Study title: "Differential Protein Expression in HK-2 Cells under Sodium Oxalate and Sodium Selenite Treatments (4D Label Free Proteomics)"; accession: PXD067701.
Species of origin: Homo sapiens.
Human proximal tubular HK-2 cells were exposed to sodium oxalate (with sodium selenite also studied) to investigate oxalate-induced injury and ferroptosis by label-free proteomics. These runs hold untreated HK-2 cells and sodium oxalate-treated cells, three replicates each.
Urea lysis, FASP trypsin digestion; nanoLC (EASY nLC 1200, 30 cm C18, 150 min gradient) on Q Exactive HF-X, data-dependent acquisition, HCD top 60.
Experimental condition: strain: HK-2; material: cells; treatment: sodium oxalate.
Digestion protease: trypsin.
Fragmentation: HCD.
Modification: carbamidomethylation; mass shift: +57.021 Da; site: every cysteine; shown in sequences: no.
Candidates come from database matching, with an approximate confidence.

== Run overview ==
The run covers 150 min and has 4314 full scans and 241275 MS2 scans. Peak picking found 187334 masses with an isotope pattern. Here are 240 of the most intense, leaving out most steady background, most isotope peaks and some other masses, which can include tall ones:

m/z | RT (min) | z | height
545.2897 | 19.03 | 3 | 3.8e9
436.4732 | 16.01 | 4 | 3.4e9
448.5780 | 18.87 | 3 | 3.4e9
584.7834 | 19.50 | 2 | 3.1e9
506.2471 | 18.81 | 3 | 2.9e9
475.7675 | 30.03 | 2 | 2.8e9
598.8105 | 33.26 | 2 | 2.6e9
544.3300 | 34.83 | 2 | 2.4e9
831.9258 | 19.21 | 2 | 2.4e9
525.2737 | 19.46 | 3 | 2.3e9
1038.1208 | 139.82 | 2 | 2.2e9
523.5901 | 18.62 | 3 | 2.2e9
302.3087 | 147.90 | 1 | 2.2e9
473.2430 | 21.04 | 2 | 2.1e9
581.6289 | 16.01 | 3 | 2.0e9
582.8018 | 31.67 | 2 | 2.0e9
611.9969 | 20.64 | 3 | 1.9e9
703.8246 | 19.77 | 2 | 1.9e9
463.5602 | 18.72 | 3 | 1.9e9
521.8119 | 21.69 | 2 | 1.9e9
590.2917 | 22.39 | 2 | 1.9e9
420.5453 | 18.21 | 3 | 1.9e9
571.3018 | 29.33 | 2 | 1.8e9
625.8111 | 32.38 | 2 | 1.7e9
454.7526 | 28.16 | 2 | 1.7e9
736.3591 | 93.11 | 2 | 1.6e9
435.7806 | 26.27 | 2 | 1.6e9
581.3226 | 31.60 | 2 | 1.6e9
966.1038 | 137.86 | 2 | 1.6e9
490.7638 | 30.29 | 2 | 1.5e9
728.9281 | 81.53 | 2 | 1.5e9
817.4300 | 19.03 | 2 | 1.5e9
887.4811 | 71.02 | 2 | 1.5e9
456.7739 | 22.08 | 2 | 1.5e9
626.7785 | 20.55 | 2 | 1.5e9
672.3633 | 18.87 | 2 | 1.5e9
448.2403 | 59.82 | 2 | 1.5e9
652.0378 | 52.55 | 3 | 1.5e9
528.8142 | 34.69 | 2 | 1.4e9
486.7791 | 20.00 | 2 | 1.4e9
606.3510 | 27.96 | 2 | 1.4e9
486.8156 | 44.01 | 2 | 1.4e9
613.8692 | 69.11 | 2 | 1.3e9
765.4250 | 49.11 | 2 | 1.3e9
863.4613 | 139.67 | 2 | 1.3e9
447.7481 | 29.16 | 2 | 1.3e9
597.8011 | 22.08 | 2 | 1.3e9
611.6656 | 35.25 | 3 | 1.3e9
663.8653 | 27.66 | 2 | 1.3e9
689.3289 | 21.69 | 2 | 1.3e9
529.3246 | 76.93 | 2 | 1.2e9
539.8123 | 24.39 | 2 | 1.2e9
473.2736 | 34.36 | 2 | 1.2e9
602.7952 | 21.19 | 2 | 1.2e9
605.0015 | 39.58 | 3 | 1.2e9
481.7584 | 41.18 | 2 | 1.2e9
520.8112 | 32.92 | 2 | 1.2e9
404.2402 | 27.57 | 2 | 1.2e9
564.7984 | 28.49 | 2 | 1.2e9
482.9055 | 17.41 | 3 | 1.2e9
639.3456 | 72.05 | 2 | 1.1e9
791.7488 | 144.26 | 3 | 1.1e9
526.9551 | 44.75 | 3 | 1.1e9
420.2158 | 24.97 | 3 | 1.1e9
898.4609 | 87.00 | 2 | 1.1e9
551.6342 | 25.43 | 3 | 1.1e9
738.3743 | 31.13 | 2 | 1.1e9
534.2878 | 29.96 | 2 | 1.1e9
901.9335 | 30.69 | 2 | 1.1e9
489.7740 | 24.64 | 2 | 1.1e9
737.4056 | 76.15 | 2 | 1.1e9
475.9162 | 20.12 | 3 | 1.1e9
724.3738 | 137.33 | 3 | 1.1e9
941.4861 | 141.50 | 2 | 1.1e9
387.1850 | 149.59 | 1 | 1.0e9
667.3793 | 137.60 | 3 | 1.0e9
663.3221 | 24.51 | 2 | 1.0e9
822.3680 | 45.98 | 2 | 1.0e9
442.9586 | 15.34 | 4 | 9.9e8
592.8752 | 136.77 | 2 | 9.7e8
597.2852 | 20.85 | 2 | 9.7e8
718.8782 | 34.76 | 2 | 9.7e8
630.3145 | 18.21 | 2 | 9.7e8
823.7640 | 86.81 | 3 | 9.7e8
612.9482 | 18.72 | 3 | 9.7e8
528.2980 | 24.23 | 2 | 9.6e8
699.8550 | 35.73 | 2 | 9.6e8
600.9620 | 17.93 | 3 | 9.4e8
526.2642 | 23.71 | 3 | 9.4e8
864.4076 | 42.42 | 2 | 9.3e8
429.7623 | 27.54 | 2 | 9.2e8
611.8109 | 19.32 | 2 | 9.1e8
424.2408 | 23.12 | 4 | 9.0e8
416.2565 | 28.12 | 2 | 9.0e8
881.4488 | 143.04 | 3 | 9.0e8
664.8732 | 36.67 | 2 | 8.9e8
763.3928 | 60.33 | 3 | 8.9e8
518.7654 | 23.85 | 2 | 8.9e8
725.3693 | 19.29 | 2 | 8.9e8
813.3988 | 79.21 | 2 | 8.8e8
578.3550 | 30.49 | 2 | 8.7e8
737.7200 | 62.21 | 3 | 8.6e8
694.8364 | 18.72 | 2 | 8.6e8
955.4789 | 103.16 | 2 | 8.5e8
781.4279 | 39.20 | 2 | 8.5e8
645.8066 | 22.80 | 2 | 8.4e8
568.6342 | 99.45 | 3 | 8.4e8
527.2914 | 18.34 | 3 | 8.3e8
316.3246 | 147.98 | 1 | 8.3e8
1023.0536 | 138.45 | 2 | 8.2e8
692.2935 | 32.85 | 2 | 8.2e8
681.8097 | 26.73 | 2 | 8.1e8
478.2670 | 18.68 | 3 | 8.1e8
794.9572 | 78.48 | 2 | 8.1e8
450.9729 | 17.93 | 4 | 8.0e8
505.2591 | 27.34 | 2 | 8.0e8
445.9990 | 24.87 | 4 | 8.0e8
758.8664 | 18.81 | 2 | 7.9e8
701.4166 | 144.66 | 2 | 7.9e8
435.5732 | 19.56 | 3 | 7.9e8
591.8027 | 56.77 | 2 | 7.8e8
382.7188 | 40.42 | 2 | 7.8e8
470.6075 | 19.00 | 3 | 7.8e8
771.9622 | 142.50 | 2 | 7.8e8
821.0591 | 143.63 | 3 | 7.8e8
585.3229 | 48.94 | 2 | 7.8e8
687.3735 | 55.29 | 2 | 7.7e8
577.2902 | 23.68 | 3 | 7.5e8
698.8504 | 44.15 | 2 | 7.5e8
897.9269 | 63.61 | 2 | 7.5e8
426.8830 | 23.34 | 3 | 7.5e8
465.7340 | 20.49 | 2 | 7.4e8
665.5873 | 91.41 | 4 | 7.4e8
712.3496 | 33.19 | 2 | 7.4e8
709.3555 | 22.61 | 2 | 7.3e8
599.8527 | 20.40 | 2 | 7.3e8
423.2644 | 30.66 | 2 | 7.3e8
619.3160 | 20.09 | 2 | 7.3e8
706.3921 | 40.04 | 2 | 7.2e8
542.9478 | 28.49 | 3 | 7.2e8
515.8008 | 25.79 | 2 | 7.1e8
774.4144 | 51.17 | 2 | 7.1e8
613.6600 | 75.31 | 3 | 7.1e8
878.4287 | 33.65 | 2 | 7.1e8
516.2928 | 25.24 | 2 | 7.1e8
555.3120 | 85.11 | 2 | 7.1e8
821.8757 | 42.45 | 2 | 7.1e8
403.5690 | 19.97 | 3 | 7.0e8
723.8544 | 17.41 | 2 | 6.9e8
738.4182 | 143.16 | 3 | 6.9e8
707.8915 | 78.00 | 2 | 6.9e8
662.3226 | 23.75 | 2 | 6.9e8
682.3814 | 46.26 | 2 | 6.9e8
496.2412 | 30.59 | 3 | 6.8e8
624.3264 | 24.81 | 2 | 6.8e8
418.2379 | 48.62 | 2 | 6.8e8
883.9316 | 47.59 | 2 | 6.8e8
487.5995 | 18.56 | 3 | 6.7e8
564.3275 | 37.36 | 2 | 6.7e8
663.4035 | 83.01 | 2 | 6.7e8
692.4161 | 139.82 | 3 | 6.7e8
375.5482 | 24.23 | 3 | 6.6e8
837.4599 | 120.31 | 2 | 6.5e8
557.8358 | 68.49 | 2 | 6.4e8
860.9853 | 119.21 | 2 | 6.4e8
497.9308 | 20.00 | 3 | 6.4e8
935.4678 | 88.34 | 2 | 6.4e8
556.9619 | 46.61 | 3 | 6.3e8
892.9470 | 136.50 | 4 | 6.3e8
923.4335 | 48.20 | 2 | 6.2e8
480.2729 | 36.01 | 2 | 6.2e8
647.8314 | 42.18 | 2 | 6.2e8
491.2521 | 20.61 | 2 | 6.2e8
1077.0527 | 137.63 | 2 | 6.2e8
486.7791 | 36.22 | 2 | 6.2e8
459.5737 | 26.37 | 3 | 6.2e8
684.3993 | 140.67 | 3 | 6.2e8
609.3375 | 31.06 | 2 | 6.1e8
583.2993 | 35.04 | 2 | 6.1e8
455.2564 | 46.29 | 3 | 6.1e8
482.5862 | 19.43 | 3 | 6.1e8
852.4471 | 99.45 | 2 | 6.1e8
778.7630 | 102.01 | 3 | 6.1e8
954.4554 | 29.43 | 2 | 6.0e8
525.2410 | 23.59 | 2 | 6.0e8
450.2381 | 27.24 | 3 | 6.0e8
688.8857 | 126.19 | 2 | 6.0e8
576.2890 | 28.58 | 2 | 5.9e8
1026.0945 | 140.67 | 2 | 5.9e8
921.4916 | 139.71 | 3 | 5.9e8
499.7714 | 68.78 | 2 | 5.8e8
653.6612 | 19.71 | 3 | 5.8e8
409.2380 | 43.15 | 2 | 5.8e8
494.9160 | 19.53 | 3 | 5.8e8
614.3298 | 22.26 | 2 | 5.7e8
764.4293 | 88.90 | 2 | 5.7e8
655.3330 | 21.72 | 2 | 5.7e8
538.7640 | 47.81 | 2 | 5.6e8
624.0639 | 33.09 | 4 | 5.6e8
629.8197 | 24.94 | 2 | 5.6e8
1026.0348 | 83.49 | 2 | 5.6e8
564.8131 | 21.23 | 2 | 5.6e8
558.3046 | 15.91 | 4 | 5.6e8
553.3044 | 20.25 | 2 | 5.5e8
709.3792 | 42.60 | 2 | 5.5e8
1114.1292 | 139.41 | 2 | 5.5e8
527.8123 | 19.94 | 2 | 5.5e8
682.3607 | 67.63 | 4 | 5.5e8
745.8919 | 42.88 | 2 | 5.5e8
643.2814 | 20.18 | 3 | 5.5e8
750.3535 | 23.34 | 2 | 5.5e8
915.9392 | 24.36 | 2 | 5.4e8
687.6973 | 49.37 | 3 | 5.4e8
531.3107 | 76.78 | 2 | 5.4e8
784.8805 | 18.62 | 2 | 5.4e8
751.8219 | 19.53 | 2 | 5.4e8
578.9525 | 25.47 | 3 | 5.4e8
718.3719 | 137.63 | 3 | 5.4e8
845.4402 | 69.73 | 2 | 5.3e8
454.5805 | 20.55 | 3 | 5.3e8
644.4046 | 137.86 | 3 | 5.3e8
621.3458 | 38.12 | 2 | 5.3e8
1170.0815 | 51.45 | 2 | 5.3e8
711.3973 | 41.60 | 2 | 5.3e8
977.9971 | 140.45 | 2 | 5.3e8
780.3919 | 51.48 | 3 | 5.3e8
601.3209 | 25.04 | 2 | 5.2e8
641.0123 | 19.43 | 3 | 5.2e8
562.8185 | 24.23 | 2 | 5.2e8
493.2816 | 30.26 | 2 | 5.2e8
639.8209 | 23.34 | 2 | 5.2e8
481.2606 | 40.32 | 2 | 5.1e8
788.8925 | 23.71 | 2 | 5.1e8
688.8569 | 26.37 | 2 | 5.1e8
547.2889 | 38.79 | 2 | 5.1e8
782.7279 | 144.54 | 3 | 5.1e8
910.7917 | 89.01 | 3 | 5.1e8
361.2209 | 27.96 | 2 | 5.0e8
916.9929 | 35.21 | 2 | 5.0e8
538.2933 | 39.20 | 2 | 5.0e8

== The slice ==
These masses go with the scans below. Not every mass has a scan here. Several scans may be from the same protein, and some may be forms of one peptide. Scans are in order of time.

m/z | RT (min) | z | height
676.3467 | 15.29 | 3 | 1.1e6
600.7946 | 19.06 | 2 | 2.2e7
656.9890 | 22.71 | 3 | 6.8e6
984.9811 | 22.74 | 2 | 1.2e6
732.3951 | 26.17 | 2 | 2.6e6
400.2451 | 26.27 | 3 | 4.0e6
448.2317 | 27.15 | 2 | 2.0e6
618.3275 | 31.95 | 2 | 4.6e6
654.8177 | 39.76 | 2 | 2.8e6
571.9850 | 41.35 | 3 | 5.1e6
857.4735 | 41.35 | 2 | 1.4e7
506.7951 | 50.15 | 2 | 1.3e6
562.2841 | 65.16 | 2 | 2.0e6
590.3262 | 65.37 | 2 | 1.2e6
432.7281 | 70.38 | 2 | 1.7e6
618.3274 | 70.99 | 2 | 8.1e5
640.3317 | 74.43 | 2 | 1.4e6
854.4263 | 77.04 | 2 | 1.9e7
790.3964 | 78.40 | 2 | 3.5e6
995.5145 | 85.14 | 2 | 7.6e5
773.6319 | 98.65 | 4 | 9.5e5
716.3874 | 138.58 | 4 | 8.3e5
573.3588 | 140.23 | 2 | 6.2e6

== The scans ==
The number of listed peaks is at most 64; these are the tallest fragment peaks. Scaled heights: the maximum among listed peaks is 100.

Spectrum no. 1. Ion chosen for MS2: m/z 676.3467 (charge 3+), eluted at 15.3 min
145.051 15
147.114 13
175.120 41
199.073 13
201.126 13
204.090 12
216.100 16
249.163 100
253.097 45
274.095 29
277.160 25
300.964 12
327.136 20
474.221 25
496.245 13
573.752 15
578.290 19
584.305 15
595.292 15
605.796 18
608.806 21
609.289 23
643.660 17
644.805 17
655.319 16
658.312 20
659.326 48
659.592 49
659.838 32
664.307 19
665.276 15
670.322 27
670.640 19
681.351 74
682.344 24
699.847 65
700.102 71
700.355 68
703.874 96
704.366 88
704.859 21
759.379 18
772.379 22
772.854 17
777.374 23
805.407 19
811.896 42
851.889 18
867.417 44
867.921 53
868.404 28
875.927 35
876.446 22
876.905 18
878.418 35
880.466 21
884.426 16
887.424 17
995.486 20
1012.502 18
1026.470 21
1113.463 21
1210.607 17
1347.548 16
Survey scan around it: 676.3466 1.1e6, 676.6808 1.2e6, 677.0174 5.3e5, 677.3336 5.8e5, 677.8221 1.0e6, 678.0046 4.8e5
Interpretation: YIQSEPVSQDAKPTGHNR (prob. 90%)
Protein: Supervillin (SVIL, O95425)
Interpreted peaks: 175.120: y(1), 681.351: y(6), 880.466: y(8), 995.486: y(9), 1210.607: y(11), 605.796: y(11)^2, 703.874: y(13)^2, 811.896: y(15)^2, 875.927: y(16)^2, 277.160: b(2), 664.307: y(6)-NH3, 759.379: y(14)-H2O^2, 867.417: y(16)-NH3^2, 887.424: b(8)-NH3, 249.163: a(2), 670.322: precursor-H2O^3, 867.921: y(16)-NH3^2 M+1

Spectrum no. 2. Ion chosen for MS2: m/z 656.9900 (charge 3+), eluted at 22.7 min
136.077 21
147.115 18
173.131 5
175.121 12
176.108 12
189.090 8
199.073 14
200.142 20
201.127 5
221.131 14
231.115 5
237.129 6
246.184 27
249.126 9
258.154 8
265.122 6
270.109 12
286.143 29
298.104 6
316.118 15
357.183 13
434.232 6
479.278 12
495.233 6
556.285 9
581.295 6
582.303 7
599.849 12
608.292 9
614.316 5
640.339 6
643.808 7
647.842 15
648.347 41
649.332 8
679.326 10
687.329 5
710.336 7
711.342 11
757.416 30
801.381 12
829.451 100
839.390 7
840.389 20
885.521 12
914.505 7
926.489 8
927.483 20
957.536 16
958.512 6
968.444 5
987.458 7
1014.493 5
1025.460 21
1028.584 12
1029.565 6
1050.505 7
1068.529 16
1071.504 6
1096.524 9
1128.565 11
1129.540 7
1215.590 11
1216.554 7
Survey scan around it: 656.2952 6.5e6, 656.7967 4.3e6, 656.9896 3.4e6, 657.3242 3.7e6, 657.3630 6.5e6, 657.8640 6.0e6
Interpretation: FTYTVAASGGGGVNMGSHQK (prob. 99%)
Protein: Gamma-adducin (ADD3, Q9UEY8)
Interpreted peaks: 147.115: y(1), 556.285: y(5), 687.329: y(6), 801.381: y(7), 1014.493: y(10), 1071.504: y(11), 1215.590: y(13), 608.292: y(13)^2, 643.808: y(14)^2, 679.326: y(15)^2, 249.126: b(2), 231.115: b(2)-H2O, 495.233: b(4)-H2O, 839.390: b(18)-NH3^2, 221.131: a(2), 136.077: immonium Y

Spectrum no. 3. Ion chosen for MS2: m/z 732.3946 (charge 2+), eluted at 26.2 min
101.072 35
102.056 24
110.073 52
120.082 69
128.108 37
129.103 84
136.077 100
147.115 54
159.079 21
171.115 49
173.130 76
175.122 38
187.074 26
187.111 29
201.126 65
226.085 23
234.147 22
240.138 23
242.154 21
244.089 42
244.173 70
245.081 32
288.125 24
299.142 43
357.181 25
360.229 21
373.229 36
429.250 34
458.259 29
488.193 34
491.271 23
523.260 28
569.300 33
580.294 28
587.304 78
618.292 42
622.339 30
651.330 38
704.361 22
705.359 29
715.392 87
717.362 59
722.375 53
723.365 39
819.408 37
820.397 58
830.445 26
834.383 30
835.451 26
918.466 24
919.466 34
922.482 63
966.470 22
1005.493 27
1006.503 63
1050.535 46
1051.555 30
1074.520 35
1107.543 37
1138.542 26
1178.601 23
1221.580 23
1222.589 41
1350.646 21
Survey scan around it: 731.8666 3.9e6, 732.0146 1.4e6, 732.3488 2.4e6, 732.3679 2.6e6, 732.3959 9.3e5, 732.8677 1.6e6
Interpretation: VSVQQSLAAYNQR (prob. 98%)
Protein: Programmed cell death 6-interacting protein (PDCD6IP, Q8WUM4)
Interpreted peaks: 175.122: y(1), 580.294: y(4), 651.330: y(5), 722.375: y(6), 835.451: y(7), 922.482: y(8), 1050.535: y(9), 1178.601: y(10), 187.111: b(2), 101.072: immonium Q, 136.077: immonium Y

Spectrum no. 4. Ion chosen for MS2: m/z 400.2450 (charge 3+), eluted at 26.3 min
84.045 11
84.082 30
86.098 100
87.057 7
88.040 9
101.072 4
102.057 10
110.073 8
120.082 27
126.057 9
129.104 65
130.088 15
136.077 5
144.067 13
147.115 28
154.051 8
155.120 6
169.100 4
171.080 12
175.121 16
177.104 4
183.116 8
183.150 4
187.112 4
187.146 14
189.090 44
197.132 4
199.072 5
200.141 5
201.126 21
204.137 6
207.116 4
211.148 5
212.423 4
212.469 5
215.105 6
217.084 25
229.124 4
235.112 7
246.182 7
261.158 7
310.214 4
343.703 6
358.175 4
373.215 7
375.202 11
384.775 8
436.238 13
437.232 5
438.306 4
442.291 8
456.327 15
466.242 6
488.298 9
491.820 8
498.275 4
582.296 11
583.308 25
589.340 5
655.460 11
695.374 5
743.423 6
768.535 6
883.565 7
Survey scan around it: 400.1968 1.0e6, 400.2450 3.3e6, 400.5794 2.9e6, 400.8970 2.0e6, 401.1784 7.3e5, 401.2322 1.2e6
Interpretation: SEVDLAKPLVK (prob. 99%)
Protein: Programmed cell death 6-interacting protein (PDCD6IP, Q8WUM4)
Interpreted peaks: 147.115: y(1), 246.182: y(2), 456.327: y(4), 655.460: y(6), 768.535: y(7), 384.775: y(7)^2, 883.565: y(8), 442.291: y(8)^2, 491.820: y(9)^2, 217.084: b(2), 129.104: y(1)-H2O, 130.088: y(1)-NH3, 199.072: b(2)-H2O, 189.090: a(2), 310.214: internal PLV, 84.045: immonium E-H2O, 84.082: immonium K-NH3, 86.098: immonium L/I, 88.040: immonium D, 102.057: immonium E

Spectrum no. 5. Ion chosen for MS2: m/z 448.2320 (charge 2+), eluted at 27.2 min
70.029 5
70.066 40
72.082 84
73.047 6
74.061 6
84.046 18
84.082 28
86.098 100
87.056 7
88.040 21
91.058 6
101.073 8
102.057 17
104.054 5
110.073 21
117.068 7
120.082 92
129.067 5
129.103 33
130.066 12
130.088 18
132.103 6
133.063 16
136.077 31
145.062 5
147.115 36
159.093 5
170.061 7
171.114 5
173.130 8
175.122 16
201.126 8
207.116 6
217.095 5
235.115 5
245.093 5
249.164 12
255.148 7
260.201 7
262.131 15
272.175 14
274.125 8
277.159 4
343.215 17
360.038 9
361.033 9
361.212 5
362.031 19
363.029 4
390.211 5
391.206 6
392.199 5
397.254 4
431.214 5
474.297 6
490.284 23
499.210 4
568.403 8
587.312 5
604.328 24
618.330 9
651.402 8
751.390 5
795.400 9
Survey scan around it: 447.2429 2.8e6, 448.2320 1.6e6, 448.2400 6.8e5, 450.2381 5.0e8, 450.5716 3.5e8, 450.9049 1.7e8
Interpretation: GSFNFAPR (prob. 95%)
Protein: Supervillin (SVIL, O95425)
Interpreted peaks: 175.122: y(1), 272.175: y(2), 343.215: y(3), 490.284: y(4), 604.328: y(5), 751.390: y(6), 145.062: b(2), 255.148: y(2)-NH3, 274.125: b(3)-H2O, 117.068: a(2), 70.066: immonium P, 87.056: immonium N, 120.082: immonium F

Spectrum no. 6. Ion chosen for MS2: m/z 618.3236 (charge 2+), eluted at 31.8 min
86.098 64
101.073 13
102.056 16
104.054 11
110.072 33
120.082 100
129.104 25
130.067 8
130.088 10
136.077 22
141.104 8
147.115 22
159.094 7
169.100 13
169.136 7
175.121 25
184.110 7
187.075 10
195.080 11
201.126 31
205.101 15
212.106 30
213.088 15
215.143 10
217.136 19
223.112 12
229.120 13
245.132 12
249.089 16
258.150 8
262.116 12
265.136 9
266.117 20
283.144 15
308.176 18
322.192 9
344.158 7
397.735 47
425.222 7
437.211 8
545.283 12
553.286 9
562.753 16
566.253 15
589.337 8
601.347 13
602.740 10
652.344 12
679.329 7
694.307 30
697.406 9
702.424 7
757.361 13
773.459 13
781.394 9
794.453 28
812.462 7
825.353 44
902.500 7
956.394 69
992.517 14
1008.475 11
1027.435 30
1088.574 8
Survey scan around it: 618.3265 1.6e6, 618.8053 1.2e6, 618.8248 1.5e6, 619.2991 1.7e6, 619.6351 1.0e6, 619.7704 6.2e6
Interpretation: FGEEALNSLQK (prob. 95%)
Protein: ADP-ribose pyrophosphatase, mitochondrial (NUDT9, Q9BW91)
Interpreted peaks: 147.115: y(1), 589.337: y(5), 702.424: y(6), 773.459: y(7), 902.500: y(8), 1088.574: y(10), 205.101: b(2), 129.104: y(1)-H2O, 130.088: y(1)-NH3, 258.150: y(2)-NH3, 86.098: immonium L/I, 101.073: immonium Q, 102.056: immonium E, 120.082: immonium F

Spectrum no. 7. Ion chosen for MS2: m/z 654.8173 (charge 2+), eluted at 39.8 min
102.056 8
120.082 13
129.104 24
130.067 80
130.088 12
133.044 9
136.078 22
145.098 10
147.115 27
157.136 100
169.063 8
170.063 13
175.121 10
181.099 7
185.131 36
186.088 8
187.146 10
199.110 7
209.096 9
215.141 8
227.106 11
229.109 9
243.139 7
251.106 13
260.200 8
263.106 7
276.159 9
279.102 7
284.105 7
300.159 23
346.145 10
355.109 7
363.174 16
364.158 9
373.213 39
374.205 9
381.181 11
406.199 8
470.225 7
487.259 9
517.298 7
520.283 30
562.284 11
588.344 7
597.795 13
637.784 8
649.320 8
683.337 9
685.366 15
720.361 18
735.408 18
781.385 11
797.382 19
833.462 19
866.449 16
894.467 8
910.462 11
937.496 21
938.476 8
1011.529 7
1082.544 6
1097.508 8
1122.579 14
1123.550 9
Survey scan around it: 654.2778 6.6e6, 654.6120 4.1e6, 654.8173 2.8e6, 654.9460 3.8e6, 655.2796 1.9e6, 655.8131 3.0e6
Interpretation: NPCAMFAAGEIK (prob. 99%)
Protein: Supervillin (SVIL, O95425)
Interpreted peaks: 147.115: y(1), 260.200: y(2), 517.298: y(5), 588.344: y(6), 735.408: y(7), 866.449: y(8), 937.496: y(9), 1097.508: y(10), 597.795: y(11)^2, 129.104: y(1)-H2O, 130.088: y(1)-NH3, 355.109: b(3)-NH3, 102.056: immonium E, 120.082: immonium F, 133.044: immonium C(cam)

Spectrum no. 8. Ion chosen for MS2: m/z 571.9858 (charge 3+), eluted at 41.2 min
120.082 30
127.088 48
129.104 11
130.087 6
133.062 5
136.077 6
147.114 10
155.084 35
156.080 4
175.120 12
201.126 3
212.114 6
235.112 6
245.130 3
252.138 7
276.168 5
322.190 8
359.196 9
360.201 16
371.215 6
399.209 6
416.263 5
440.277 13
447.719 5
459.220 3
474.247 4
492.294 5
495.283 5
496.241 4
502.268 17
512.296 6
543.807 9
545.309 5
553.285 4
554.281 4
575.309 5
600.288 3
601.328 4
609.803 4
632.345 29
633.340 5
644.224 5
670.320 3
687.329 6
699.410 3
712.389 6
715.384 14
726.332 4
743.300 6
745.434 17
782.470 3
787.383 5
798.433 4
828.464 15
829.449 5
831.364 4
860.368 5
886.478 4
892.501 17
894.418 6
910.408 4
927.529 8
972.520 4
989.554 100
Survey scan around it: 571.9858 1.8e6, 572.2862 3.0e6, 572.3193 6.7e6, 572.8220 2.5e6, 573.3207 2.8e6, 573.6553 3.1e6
Interpretation: STQAATQVVLNVPETR (prob. 90%)
Protein: Mitochondrial-processing peptidase subunit beta (PMPCB, O75439)
Interpreted peaks: 175.120: y(1), 276.168: y(2), 502.268: y(4), 601.328: y(5), 715.384: y(6), 828.464: y(7), 927.529: y(8), 459.220: b(5), 787.383: b(8), 886.478: b(9), 670.320: b(7)-H2O

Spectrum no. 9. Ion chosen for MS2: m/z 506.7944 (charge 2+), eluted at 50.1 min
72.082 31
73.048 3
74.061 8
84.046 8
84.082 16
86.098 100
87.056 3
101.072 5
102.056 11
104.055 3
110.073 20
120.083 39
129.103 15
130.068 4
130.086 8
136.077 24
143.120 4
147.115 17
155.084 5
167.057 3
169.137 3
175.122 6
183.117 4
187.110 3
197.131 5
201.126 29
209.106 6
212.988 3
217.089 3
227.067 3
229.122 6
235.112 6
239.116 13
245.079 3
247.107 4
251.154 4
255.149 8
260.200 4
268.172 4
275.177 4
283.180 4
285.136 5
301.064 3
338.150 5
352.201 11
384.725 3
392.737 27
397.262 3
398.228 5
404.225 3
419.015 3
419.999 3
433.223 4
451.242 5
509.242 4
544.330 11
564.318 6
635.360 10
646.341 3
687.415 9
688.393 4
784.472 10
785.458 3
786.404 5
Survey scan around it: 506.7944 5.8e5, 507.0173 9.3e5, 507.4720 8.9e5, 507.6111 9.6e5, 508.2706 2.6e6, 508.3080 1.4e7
Interpretation: DLPGIIEGAK (prob. 45%)
Protein: Developmentally-regulated GTP-binding protein 1 (DRG1, Q9Y295), if the peptide is right
Interpreted peaks: 147.115: y(1), 275.177: y(3), 404.225: y(4), 687.415: y(7), 784.472: y(8), 392.737: y(8)^2, 229.122: b(2), 129.103: y(1)-H2O, 130.086: y(1)-NH3, 201.126: a(2), 268.172: internal LPG, 84.046: immonium E-H2O, 84.082: immonium K-NH3, 86.098: immonium L/I, 102.056: immonium E

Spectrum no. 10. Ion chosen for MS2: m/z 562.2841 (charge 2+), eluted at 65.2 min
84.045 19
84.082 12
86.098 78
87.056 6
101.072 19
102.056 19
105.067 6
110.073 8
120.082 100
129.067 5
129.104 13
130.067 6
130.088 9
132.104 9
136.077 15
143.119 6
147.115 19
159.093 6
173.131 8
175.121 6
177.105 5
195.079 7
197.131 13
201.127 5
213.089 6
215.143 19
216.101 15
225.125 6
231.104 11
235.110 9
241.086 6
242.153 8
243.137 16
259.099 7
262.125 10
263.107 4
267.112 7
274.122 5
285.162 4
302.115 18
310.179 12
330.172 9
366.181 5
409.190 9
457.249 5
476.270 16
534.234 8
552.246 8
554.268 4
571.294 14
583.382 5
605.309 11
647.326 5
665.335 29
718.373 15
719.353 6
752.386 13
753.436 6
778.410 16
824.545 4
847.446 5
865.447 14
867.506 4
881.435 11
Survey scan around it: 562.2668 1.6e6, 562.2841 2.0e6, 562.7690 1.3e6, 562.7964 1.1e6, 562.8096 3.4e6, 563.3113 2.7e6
Interpretation: EIEFEGLMR (prob. 85%)
Protein: Gamma-adducin (ADD3, Q9UEY8)
Interpreted peaks: 175.121: y(1), 476.270: y(4), 605.309: y(5), 752.386: y(6), 881.435: y(7), 243.137: b(2), 225.125: b(2)-H2O, 102.056: a(1), 215.143: a(2), 84.045: immonium E-H2O, 86.098: immonium L/I, 120.082: immonium F

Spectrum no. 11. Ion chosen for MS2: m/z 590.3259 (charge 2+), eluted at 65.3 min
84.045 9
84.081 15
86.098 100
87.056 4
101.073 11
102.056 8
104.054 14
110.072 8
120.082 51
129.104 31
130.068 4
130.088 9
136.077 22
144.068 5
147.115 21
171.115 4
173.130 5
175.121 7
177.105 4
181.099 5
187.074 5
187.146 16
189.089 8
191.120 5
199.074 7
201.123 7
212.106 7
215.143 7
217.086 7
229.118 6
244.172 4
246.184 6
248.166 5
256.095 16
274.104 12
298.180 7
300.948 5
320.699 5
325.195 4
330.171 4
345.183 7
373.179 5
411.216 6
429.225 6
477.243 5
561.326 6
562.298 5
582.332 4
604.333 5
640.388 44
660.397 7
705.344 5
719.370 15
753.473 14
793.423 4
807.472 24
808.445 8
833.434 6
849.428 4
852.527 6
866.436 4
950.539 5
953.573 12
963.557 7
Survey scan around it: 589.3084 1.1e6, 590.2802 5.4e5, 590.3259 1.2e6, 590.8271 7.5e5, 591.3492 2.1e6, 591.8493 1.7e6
Interpretation: DTGVFVSDIVK (prob. 99%)
Protein: Multiple PDZ domain protein (MPDZ, O75970)
Interpreted peaks: 147.115: y(1), 246.184: y(2), 561.326: y(5), 660.397: y(6), 807.472: y(7), 963.557: y(9), 217.086: b(2), 274.104: b(3), 373.179: b(4), 129.104: y(1)-H2O, 130.088: y(1)-NH3, 199.074: b(2)-H2O, 256.095: b(3)-H2O, 189.089: a(2), 345.183: a(4), 84.081: immonium K-NH3, 86.098: immonium L/I, 120.082: immonium F

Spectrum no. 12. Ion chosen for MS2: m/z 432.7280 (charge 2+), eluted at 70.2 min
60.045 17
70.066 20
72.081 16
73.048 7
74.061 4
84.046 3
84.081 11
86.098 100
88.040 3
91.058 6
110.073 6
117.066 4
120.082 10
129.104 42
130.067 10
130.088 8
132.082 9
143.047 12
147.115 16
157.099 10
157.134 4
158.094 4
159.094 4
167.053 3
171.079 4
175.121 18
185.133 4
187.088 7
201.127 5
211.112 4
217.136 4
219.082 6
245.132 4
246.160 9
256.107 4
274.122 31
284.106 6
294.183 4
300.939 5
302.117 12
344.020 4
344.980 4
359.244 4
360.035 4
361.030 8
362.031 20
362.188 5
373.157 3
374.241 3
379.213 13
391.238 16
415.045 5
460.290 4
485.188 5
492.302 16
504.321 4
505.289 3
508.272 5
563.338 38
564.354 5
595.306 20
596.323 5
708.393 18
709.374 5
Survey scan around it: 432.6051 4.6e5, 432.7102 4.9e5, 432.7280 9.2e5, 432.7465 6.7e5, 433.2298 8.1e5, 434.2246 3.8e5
Interpretation: DWAIFGR (prob. 90%)
Protein: Supervillin (SVIL, O95425)
Interpreted peaks: 175.121: y(1), 379.213: y(3), 492.302: y(4), 563.338: y(5), 302.117: b(2), 373.157: b(3), 158.094: y(1)-NH3, 362.188: y(3)-NH3, 284.106: b(2)-H2O, 88.040: a(1), 274.122: a(2), 86.098: immonium L/I, 120.082: immonium F, 159.094: immonium W

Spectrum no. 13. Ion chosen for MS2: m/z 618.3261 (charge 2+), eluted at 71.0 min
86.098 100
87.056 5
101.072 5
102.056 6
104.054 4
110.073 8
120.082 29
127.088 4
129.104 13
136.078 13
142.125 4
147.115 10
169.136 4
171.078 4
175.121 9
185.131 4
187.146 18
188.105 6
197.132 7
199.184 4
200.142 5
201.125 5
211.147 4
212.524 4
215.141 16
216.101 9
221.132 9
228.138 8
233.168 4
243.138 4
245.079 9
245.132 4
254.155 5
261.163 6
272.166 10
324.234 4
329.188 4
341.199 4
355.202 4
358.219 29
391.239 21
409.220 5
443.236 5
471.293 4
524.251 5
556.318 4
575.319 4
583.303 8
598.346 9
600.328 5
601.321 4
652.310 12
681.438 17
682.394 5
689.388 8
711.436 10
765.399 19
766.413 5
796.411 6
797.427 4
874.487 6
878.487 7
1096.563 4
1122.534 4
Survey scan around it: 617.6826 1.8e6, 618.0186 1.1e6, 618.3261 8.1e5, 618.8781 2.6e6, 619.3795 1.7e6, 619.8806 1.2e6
Interpretation: EDLLLQDFSR (prob. 95%)
Protein: Translocon-associated protein subunit gamma (SSR3, Q9UNL2)
Interpreted peaks: 175.121: y(1), 409.220: y(3), 524.251: y(4), 652.310: y(5), 765.399: y(6), 878.487: y(7), 245.079: b(2), 102.056: a(1), 86.098: immonium L/I, 101.072: immonium Q, 120.082: immonium F

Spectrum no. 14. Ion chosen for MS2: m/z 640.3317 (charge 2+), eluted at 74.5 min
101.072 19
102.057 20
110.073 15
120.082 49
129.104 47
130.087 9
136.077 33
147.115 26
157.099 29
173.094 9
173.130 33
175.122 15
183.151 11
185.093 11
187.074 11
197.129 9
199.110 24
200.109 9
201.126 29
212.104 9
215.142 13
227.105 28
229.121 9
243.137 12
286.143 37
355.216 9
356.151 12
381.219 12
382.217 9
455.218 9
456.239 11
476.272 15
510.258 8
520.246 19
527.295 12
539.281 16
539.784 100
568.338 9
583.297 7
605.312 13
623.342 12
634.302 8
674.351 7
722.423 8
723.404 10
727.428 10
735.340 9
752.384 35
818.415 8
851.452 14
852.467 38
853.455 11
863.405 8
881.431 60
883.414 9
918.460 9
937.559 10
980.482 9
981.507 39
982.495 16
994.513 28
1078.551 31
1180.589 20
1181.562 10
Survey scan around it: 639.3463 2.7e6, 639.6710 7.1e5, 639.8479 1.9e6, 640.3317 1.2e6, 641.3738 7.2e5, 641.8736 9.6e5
Relative to scan 10, the neutral mass is about 156.10 Da heavier. The peaks in common include scan 10's y(1), y(4), y(5), y(6) and y(7).
Interpretation: VGEIEFEGLMR (prob. 99%)
Protein: Gamma-adducin (ADD3, Q9UEY8)
Interpreted peaks: 175.122: y(1), 476.272: y(4), 605.312: y(5), 752.384: y(6), 881.431: y(7), 994.513: y(8), 1180.589: y(10), 157.099: b(2), 286.143: b(3), 863.405: y(7)-H2O, 381.219: b(4)-H2O, 510.258: b(5)-H2O, 129.104: a(2), 102.057: immonium E, 120.082: immonium F

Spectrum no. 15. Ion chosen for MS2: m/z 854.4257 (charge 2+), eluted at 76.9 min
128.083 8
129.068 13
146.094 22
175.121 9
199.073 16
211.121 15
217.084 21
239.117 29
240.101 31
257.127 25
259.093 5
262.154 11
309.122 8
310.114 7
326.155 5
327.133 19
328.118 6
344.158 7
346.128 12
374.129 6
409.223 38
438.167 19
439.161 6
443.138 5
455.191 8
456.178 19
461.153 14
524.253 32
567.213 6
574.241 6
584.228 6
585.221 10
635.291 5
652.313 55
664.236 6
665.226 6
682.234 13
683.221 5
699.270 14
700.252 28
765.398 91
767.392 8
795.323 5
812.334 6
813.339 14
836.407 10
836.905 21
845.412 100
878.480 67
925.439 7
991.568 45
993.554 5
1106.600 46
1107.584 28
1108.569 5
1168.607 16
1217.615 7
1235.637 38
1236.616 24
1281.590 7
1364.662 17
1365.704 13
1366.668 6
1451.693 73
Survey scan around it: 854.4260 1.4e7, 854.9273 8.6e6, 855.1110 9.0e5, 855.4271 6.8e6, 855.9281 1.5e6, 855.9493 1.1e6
Against scan 13, the neutral mass is about 472.20 Da heavier. Shared peaks include that scan's y(1), y(3), y(4), y(5), y(6) and y(7).
Interpretation: QQSEEDLLLQDFSR (prob. 99%)
Protein: Translocon-associated protein subunit gamma (SSR3, Q9UNL2)
Interpreted peaks: 175.121: y(1), 262.154: y(2), 409.223: y(3), 524.253: y(4), 652.313: y(5), 765.398: y(6), 878.480: y(7), 991.568: y(8), 1106.600: y(9), 1235.637: y(10), 257.127: b(2), 344.158: b(3), 635.291: y(5)-NH3, 1217.615: y(10)-H2O, 239.117: b(2)-H2O, 240.101: b(2)-NH3, 327.133: b(3)-NH3, 455.191: b(4)-H2O, 456.178: b(4)-NH3, 585.221: b(5)-NH3, 699.270: b(6)-H2O, 700.252: b(6)-NH3, 813.339: b(7)-NH3, 925.439: b(8)-H2O, 845.412: precursor-H2O^2, 199.073: internal SE-H2O, 217.084: internal SE, 259.093: internal EE, 328.118: internal SEE-H2O, 346.128: internal SEE, 461.153: internal SEED

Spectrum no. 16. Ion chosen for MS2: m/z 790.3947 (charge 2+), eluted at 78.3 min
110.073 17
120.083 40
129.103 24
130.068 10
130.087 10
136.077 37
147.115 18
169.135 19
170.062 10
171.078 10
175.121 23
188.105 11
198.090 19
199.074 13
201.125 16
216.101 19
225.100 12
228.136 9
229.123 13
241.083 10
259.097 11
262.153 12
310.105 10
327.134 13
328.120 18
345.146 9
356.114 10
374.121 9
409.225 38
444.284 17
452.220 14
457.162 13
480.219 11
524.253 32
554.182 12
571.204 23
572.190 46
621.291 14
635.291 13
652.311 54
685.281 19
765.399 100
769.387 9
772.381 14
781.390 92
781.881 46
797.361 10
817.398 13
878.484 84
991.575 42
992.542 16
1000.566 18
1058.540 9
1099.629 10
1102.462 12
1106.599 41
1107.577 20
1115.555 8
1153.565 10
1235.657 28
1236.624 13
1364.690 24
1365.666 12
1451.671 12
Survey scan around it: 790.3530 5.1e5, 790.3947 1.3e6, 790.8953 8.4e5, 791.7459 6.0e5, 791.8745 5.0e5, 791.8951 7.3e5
Relative to scan 15, the neutral mass is about 128.06 Da lighter. The peaks in common include scan 15's y(2), y(3), y(4), y(5), y(6), y(7), y(8) and y(9). Moved by the same mass: that scan's b(3) to 216.101 (b(2) here).
Interpretation: QSEEDLLLQDFSR (prob. 99%)
Protein: Translocon-associated protein subunit gamma (SSR3, Q9UNL2)
Interpreted peaks: 175.121: y(1), 262.153: y(2), 409.225: y(3), 524.253: y(4), 652.311: y(5), 765.399: y(6), 878.484: y(7), 991.575: y(8), 1106.599: y(9), 1364.690: y(11), 216.101: b(2), 345.146: b(3), 635.291: y(5)-NH3, 198.090: b(2)-H2O, 199.074: b(2)-NH3, 327.134: b(3)-H2O, 328.120: b(3)-NH3, 457.162: b(4)-NH3, 571.204: b(5)-H2O, 572.190: b(5)-NH3, 685.281: b(6)-NH3, 188.105: a(2), 781.390: precursor-H2O^2, 781.881: precursor-NH3^2, 201.125: internal DL-CO, 229.123: internal DL, 241.083: internal EE-H2O, 259.097: internal EE, 120.083: immonium F

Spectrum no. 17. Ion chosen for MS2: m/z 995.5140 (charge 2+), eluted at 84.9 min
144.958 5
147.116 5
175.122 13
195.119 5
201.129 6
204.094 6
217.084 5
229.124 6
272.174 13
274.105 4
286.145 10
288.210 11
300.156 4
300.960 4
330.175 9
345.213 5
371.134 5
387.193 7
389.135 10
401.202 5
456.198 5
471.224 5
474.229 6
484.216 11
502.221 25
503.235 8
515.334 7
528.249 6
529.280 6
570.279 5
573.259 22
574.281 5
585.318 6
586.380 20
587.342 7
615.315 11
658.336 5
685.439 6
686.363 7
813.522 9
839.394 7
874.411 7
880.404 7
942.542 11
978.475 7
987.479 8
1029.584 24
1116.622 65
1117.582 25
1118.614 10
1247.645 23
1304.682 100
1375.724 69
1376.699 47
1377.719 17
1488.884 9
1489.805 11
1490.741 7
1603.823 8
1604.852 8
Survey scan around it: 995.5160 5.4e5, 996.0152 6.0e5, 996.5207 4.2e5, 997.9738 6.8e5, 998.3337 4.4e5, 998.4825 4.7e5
Interpretation: IGDTDLAGMSSEQVAQVLR (prob. 99%)
Protein: Multiple PDZ domain protein (MPDZ, O75970)
Interpreted peaks: 175.122: y(1), 288.210: y(2), 515.334: y(4), 586.380: y(5), 685.439: y(6), 813.522: y(7), 942.542: y(8), 1029.584: y(9), 1116.622: y(10), 1247.645: y(11), 1304.682: y(12), 1375.724: y(13), 1603.823: y(15), 286.145: b(3), 387.193: b(4), 502.221: b(5), 874.411: b(9), 615.315: y(11)-H2O^2, 484.216: b(5)-H2O, 474.229: a(5), 217.084: internal DT, 229.124: internal DL, 274.105: internal GDT, 389.135: internal GDTD

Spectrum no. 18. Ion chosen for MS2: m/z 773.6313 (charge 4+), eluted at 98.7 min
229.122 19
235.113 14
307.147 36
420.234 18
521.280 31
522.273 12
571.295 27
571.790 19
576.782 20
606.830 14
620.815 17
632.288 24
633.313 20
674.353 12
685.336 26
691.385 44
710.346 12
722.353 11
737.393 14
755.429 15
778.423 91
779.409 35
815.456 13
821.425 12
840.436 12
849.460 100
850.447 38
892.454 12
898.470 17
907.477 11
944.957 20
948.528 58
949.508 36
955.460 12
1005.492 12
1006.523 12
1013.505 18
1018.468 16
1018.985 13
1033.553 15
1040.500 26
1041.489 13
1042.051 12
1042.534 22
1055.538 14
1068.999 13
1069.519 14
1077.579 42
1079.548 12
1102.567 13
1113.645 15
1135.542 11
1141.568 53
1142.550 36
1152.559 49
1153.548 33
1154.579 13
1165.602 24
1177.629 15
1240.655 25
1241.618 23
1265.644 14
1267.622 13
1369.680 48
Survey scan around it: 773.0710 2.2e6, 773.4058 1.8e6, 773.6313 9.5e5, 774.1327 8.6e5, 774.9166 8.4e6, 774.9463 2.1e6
Interpretation: WSMQVPPEVSAEAGDAAVLPCTFTHPHR isolated at M+1 (prob. 60%)
Protein: Sialic acid-binding Ig-like lectin 15 (SIGLEC15, Q6ZMC9), if the peptide is right
Interpreted peaks: 1152.559: y(9), 576.782: y(9)^2, 1265.644: y(10), 633.313: y(10)^2, 1018.985: y(19)^2, 632.288: b(5), 955.460: b(8), 1141.568: b(10), 1135.542: y(9)-NH3, 674.353: y(11)-NH3^2

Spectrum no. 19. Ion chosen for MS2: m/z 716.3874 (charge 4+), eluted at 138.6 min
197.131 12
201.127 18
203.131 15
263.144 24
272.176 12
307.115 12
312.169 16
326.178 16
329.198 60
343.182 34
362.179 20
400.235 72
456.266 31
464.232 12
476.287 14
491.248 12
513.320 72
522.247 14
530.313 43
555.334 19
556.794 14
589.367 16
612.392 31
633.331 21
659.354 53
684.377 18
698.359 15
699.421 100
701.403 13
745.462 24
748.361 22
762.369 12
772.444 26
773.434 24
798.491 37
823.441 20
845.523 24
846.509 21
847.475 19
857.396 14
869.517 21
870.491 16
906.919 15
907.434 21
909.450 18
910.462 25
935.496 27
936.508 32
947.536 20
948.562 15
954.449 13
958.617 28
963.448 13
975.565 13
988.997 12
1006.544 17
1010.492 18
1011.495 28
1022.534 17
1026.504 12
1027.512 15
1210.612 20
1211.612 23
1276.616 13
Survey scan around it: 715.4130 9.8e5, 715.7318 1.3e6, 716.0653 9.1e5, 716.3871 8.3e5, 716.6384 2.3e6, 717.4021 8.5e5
Interpretation: VGWLVEWQDYKPVEYTAVSVLAGPR (prob. 99%)
Protein: ADP-ribose pyrophosphatase, mitochondrial (NUDT9, Q9BW91)
Interpreted peaks: 272.176: y(2), 329.198: y(3), 400.235: y(4), 513.320: y(5), 612.392: y(6), 699.421: y(7), 798.491: y(8), 869.517: y(9), 343.182: b(3), 456.266: b(4), 555.334: b(5), 684.377: b(6), 1276.616: b(10), 312.169: y(3)-NH3, 988.997: b(16)-NH3^2, 326.178: internal PVE

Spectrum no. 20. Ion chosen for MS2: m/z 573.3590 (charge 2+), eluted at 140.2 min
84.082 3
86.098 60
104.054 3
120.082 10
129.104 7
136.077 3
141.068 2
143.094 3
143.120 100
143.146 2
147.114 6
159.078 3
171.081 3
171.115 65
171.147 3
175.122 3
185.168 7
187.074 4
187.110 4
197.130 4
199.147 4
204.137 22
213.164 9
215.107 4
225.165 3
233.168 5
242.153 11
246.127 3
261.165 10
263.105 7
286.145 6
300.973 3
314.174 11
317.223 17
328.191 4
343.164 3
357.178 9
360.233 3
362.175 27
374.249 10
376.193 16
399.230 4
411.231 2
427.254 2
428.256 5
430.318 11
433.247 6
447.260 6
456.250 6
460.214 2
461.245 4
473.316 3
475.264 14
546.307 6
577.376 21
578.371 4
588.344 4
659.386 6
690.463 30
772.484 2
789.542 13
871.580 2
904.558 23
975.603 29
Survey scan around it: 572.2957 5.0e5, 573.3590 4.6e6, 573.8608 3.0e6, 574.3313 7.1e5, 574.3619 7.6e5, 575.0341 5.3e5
Interpretation: ALGDVFLLIGK (prob. 95%)
Protein: Endoplasmic reticulum membrane-associated RNA degradation protein (ERMARD, Q5T6L9)
Interpreted peaks: 147.114: y(1), 204.137: y(2), 317.223: y(3), 690.463: y(6), 789.542: y(7), 904.558: y(8), 242.153: b(3), 357.178: b(4), 456.250: b(5), 129.104: y(1)-H2O, 187.110: y(2)-NH3, 428.256: a(5), 286.145: internal LGD, 360.233: internal VFL, 362.175: internal DVF, 374.249: internal FLL, 473.316: internal VFLL, 475.264: internal DVFL, 84.082: immonium K-NH3, 86.098: immonium L/I, 120.082: immonium F

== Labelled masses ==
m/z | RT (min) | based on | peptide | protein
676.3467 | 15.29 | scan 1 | YIQSEPVSQDAKPTGHNR | SVIL
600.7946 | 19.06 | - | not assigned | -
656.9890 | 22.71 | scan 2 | FTYTVAASGGGGVNMGSHQK | ADD3
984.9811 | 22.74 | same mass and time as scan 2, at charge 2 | FTYTVAASGGGGVNMGSHQK | ADD3
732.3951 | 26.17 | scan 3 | VSVQQSLAAYNQR | PDCD6IP
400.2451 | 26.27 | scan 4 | SEVDLAKPLVK | PDCD6IP
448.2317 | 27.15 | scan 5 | GSFNFAPR | SVIL
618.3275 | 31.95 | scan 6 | FGEEALNSLQK | NUDT9
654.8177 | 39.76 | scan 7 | NPCAMFAAGEIK | SVIL
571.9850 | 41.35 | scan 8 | STQAATQVVLNVPETR | PMPCB
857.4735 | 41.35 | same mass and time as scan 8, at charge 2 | STQAATQVVLNVPETR | PMPCB
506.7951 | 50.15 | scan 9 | DLPGIIEGAK (only a guess) | DRG1, if the peptide is right
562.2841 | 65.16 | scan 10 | EIEFEGLMR | ADD3
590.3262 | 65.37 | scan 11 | DTGVFVSDIVK | MPDZ
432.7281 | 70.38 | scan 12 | DWAIFGR | SVIL
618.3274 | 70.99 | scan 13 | EDLLLQDFSR | SSR3
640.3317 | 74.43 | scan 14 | VGEIEFEGLMR | ADD3
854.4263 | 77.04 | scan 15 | QQSEEDLLLQDFSR | SSR3
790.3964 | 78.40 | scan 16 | QSEEDLLLQDFSR | SSR3
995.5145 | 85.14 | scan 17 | IGDTDLAGMSSEQVAQVLR | MPDZ
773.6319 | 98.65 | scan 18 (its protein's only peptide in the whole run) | WSMQVPPEVSAEAGDAAVLPCTFTHPHR isolated at M+1 (uncertain) | SIGLEC15, if the peptide is right (rests on one peptide)
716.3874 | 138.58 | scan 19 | VGWLVEWQDYKPVEYTAVSVLAGPR | NUDT9
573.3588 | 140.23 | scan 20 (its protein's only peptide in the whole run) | ALGDVFLLIGK | ERMARD (rests on one peptide)

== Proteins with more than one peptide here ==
- Scans 1, 5, 7 and 12: 4 peptides of Supervillin (SVIL, O95425). These scans cover residues 518-535, 1099-1110, 1659-1665 and 1995-2002 of its 2214 residues.
- Scans 2, 10 and 14: 3 peptides of Gamma-adducin (ADD3, Q9UEY8). These scans cover residues 344-363 and 366-376 of its 706 residues.
- Scans 3 and 4: 2 peptides of Programmed cell death 6-interacting protein (PDCD6IP, Q8WUM4). These scans cover residues 13-23 and 361-373 of its 868 residues.
- Scans 6 and 19: 2 peptides of ADP-ribose pyrophosphatase, mitochondrial (NUDT9, Q9BW91). These scans cover residues 85-109 and 231-241 of its 350 residues.
- Scans 11 and 17: 2 peptides of Multiple PDZ domain protein (MPDZ, O75970). These scans cover residues 305-323 and 1746-1756 of its 2070 residues.
- Scans 13, 15 and 16: 3 peptides of Translocon-associated protein subunit gamma (SSR3, Q9UNL2). These scans cover residues 9-22 of its 185 residues.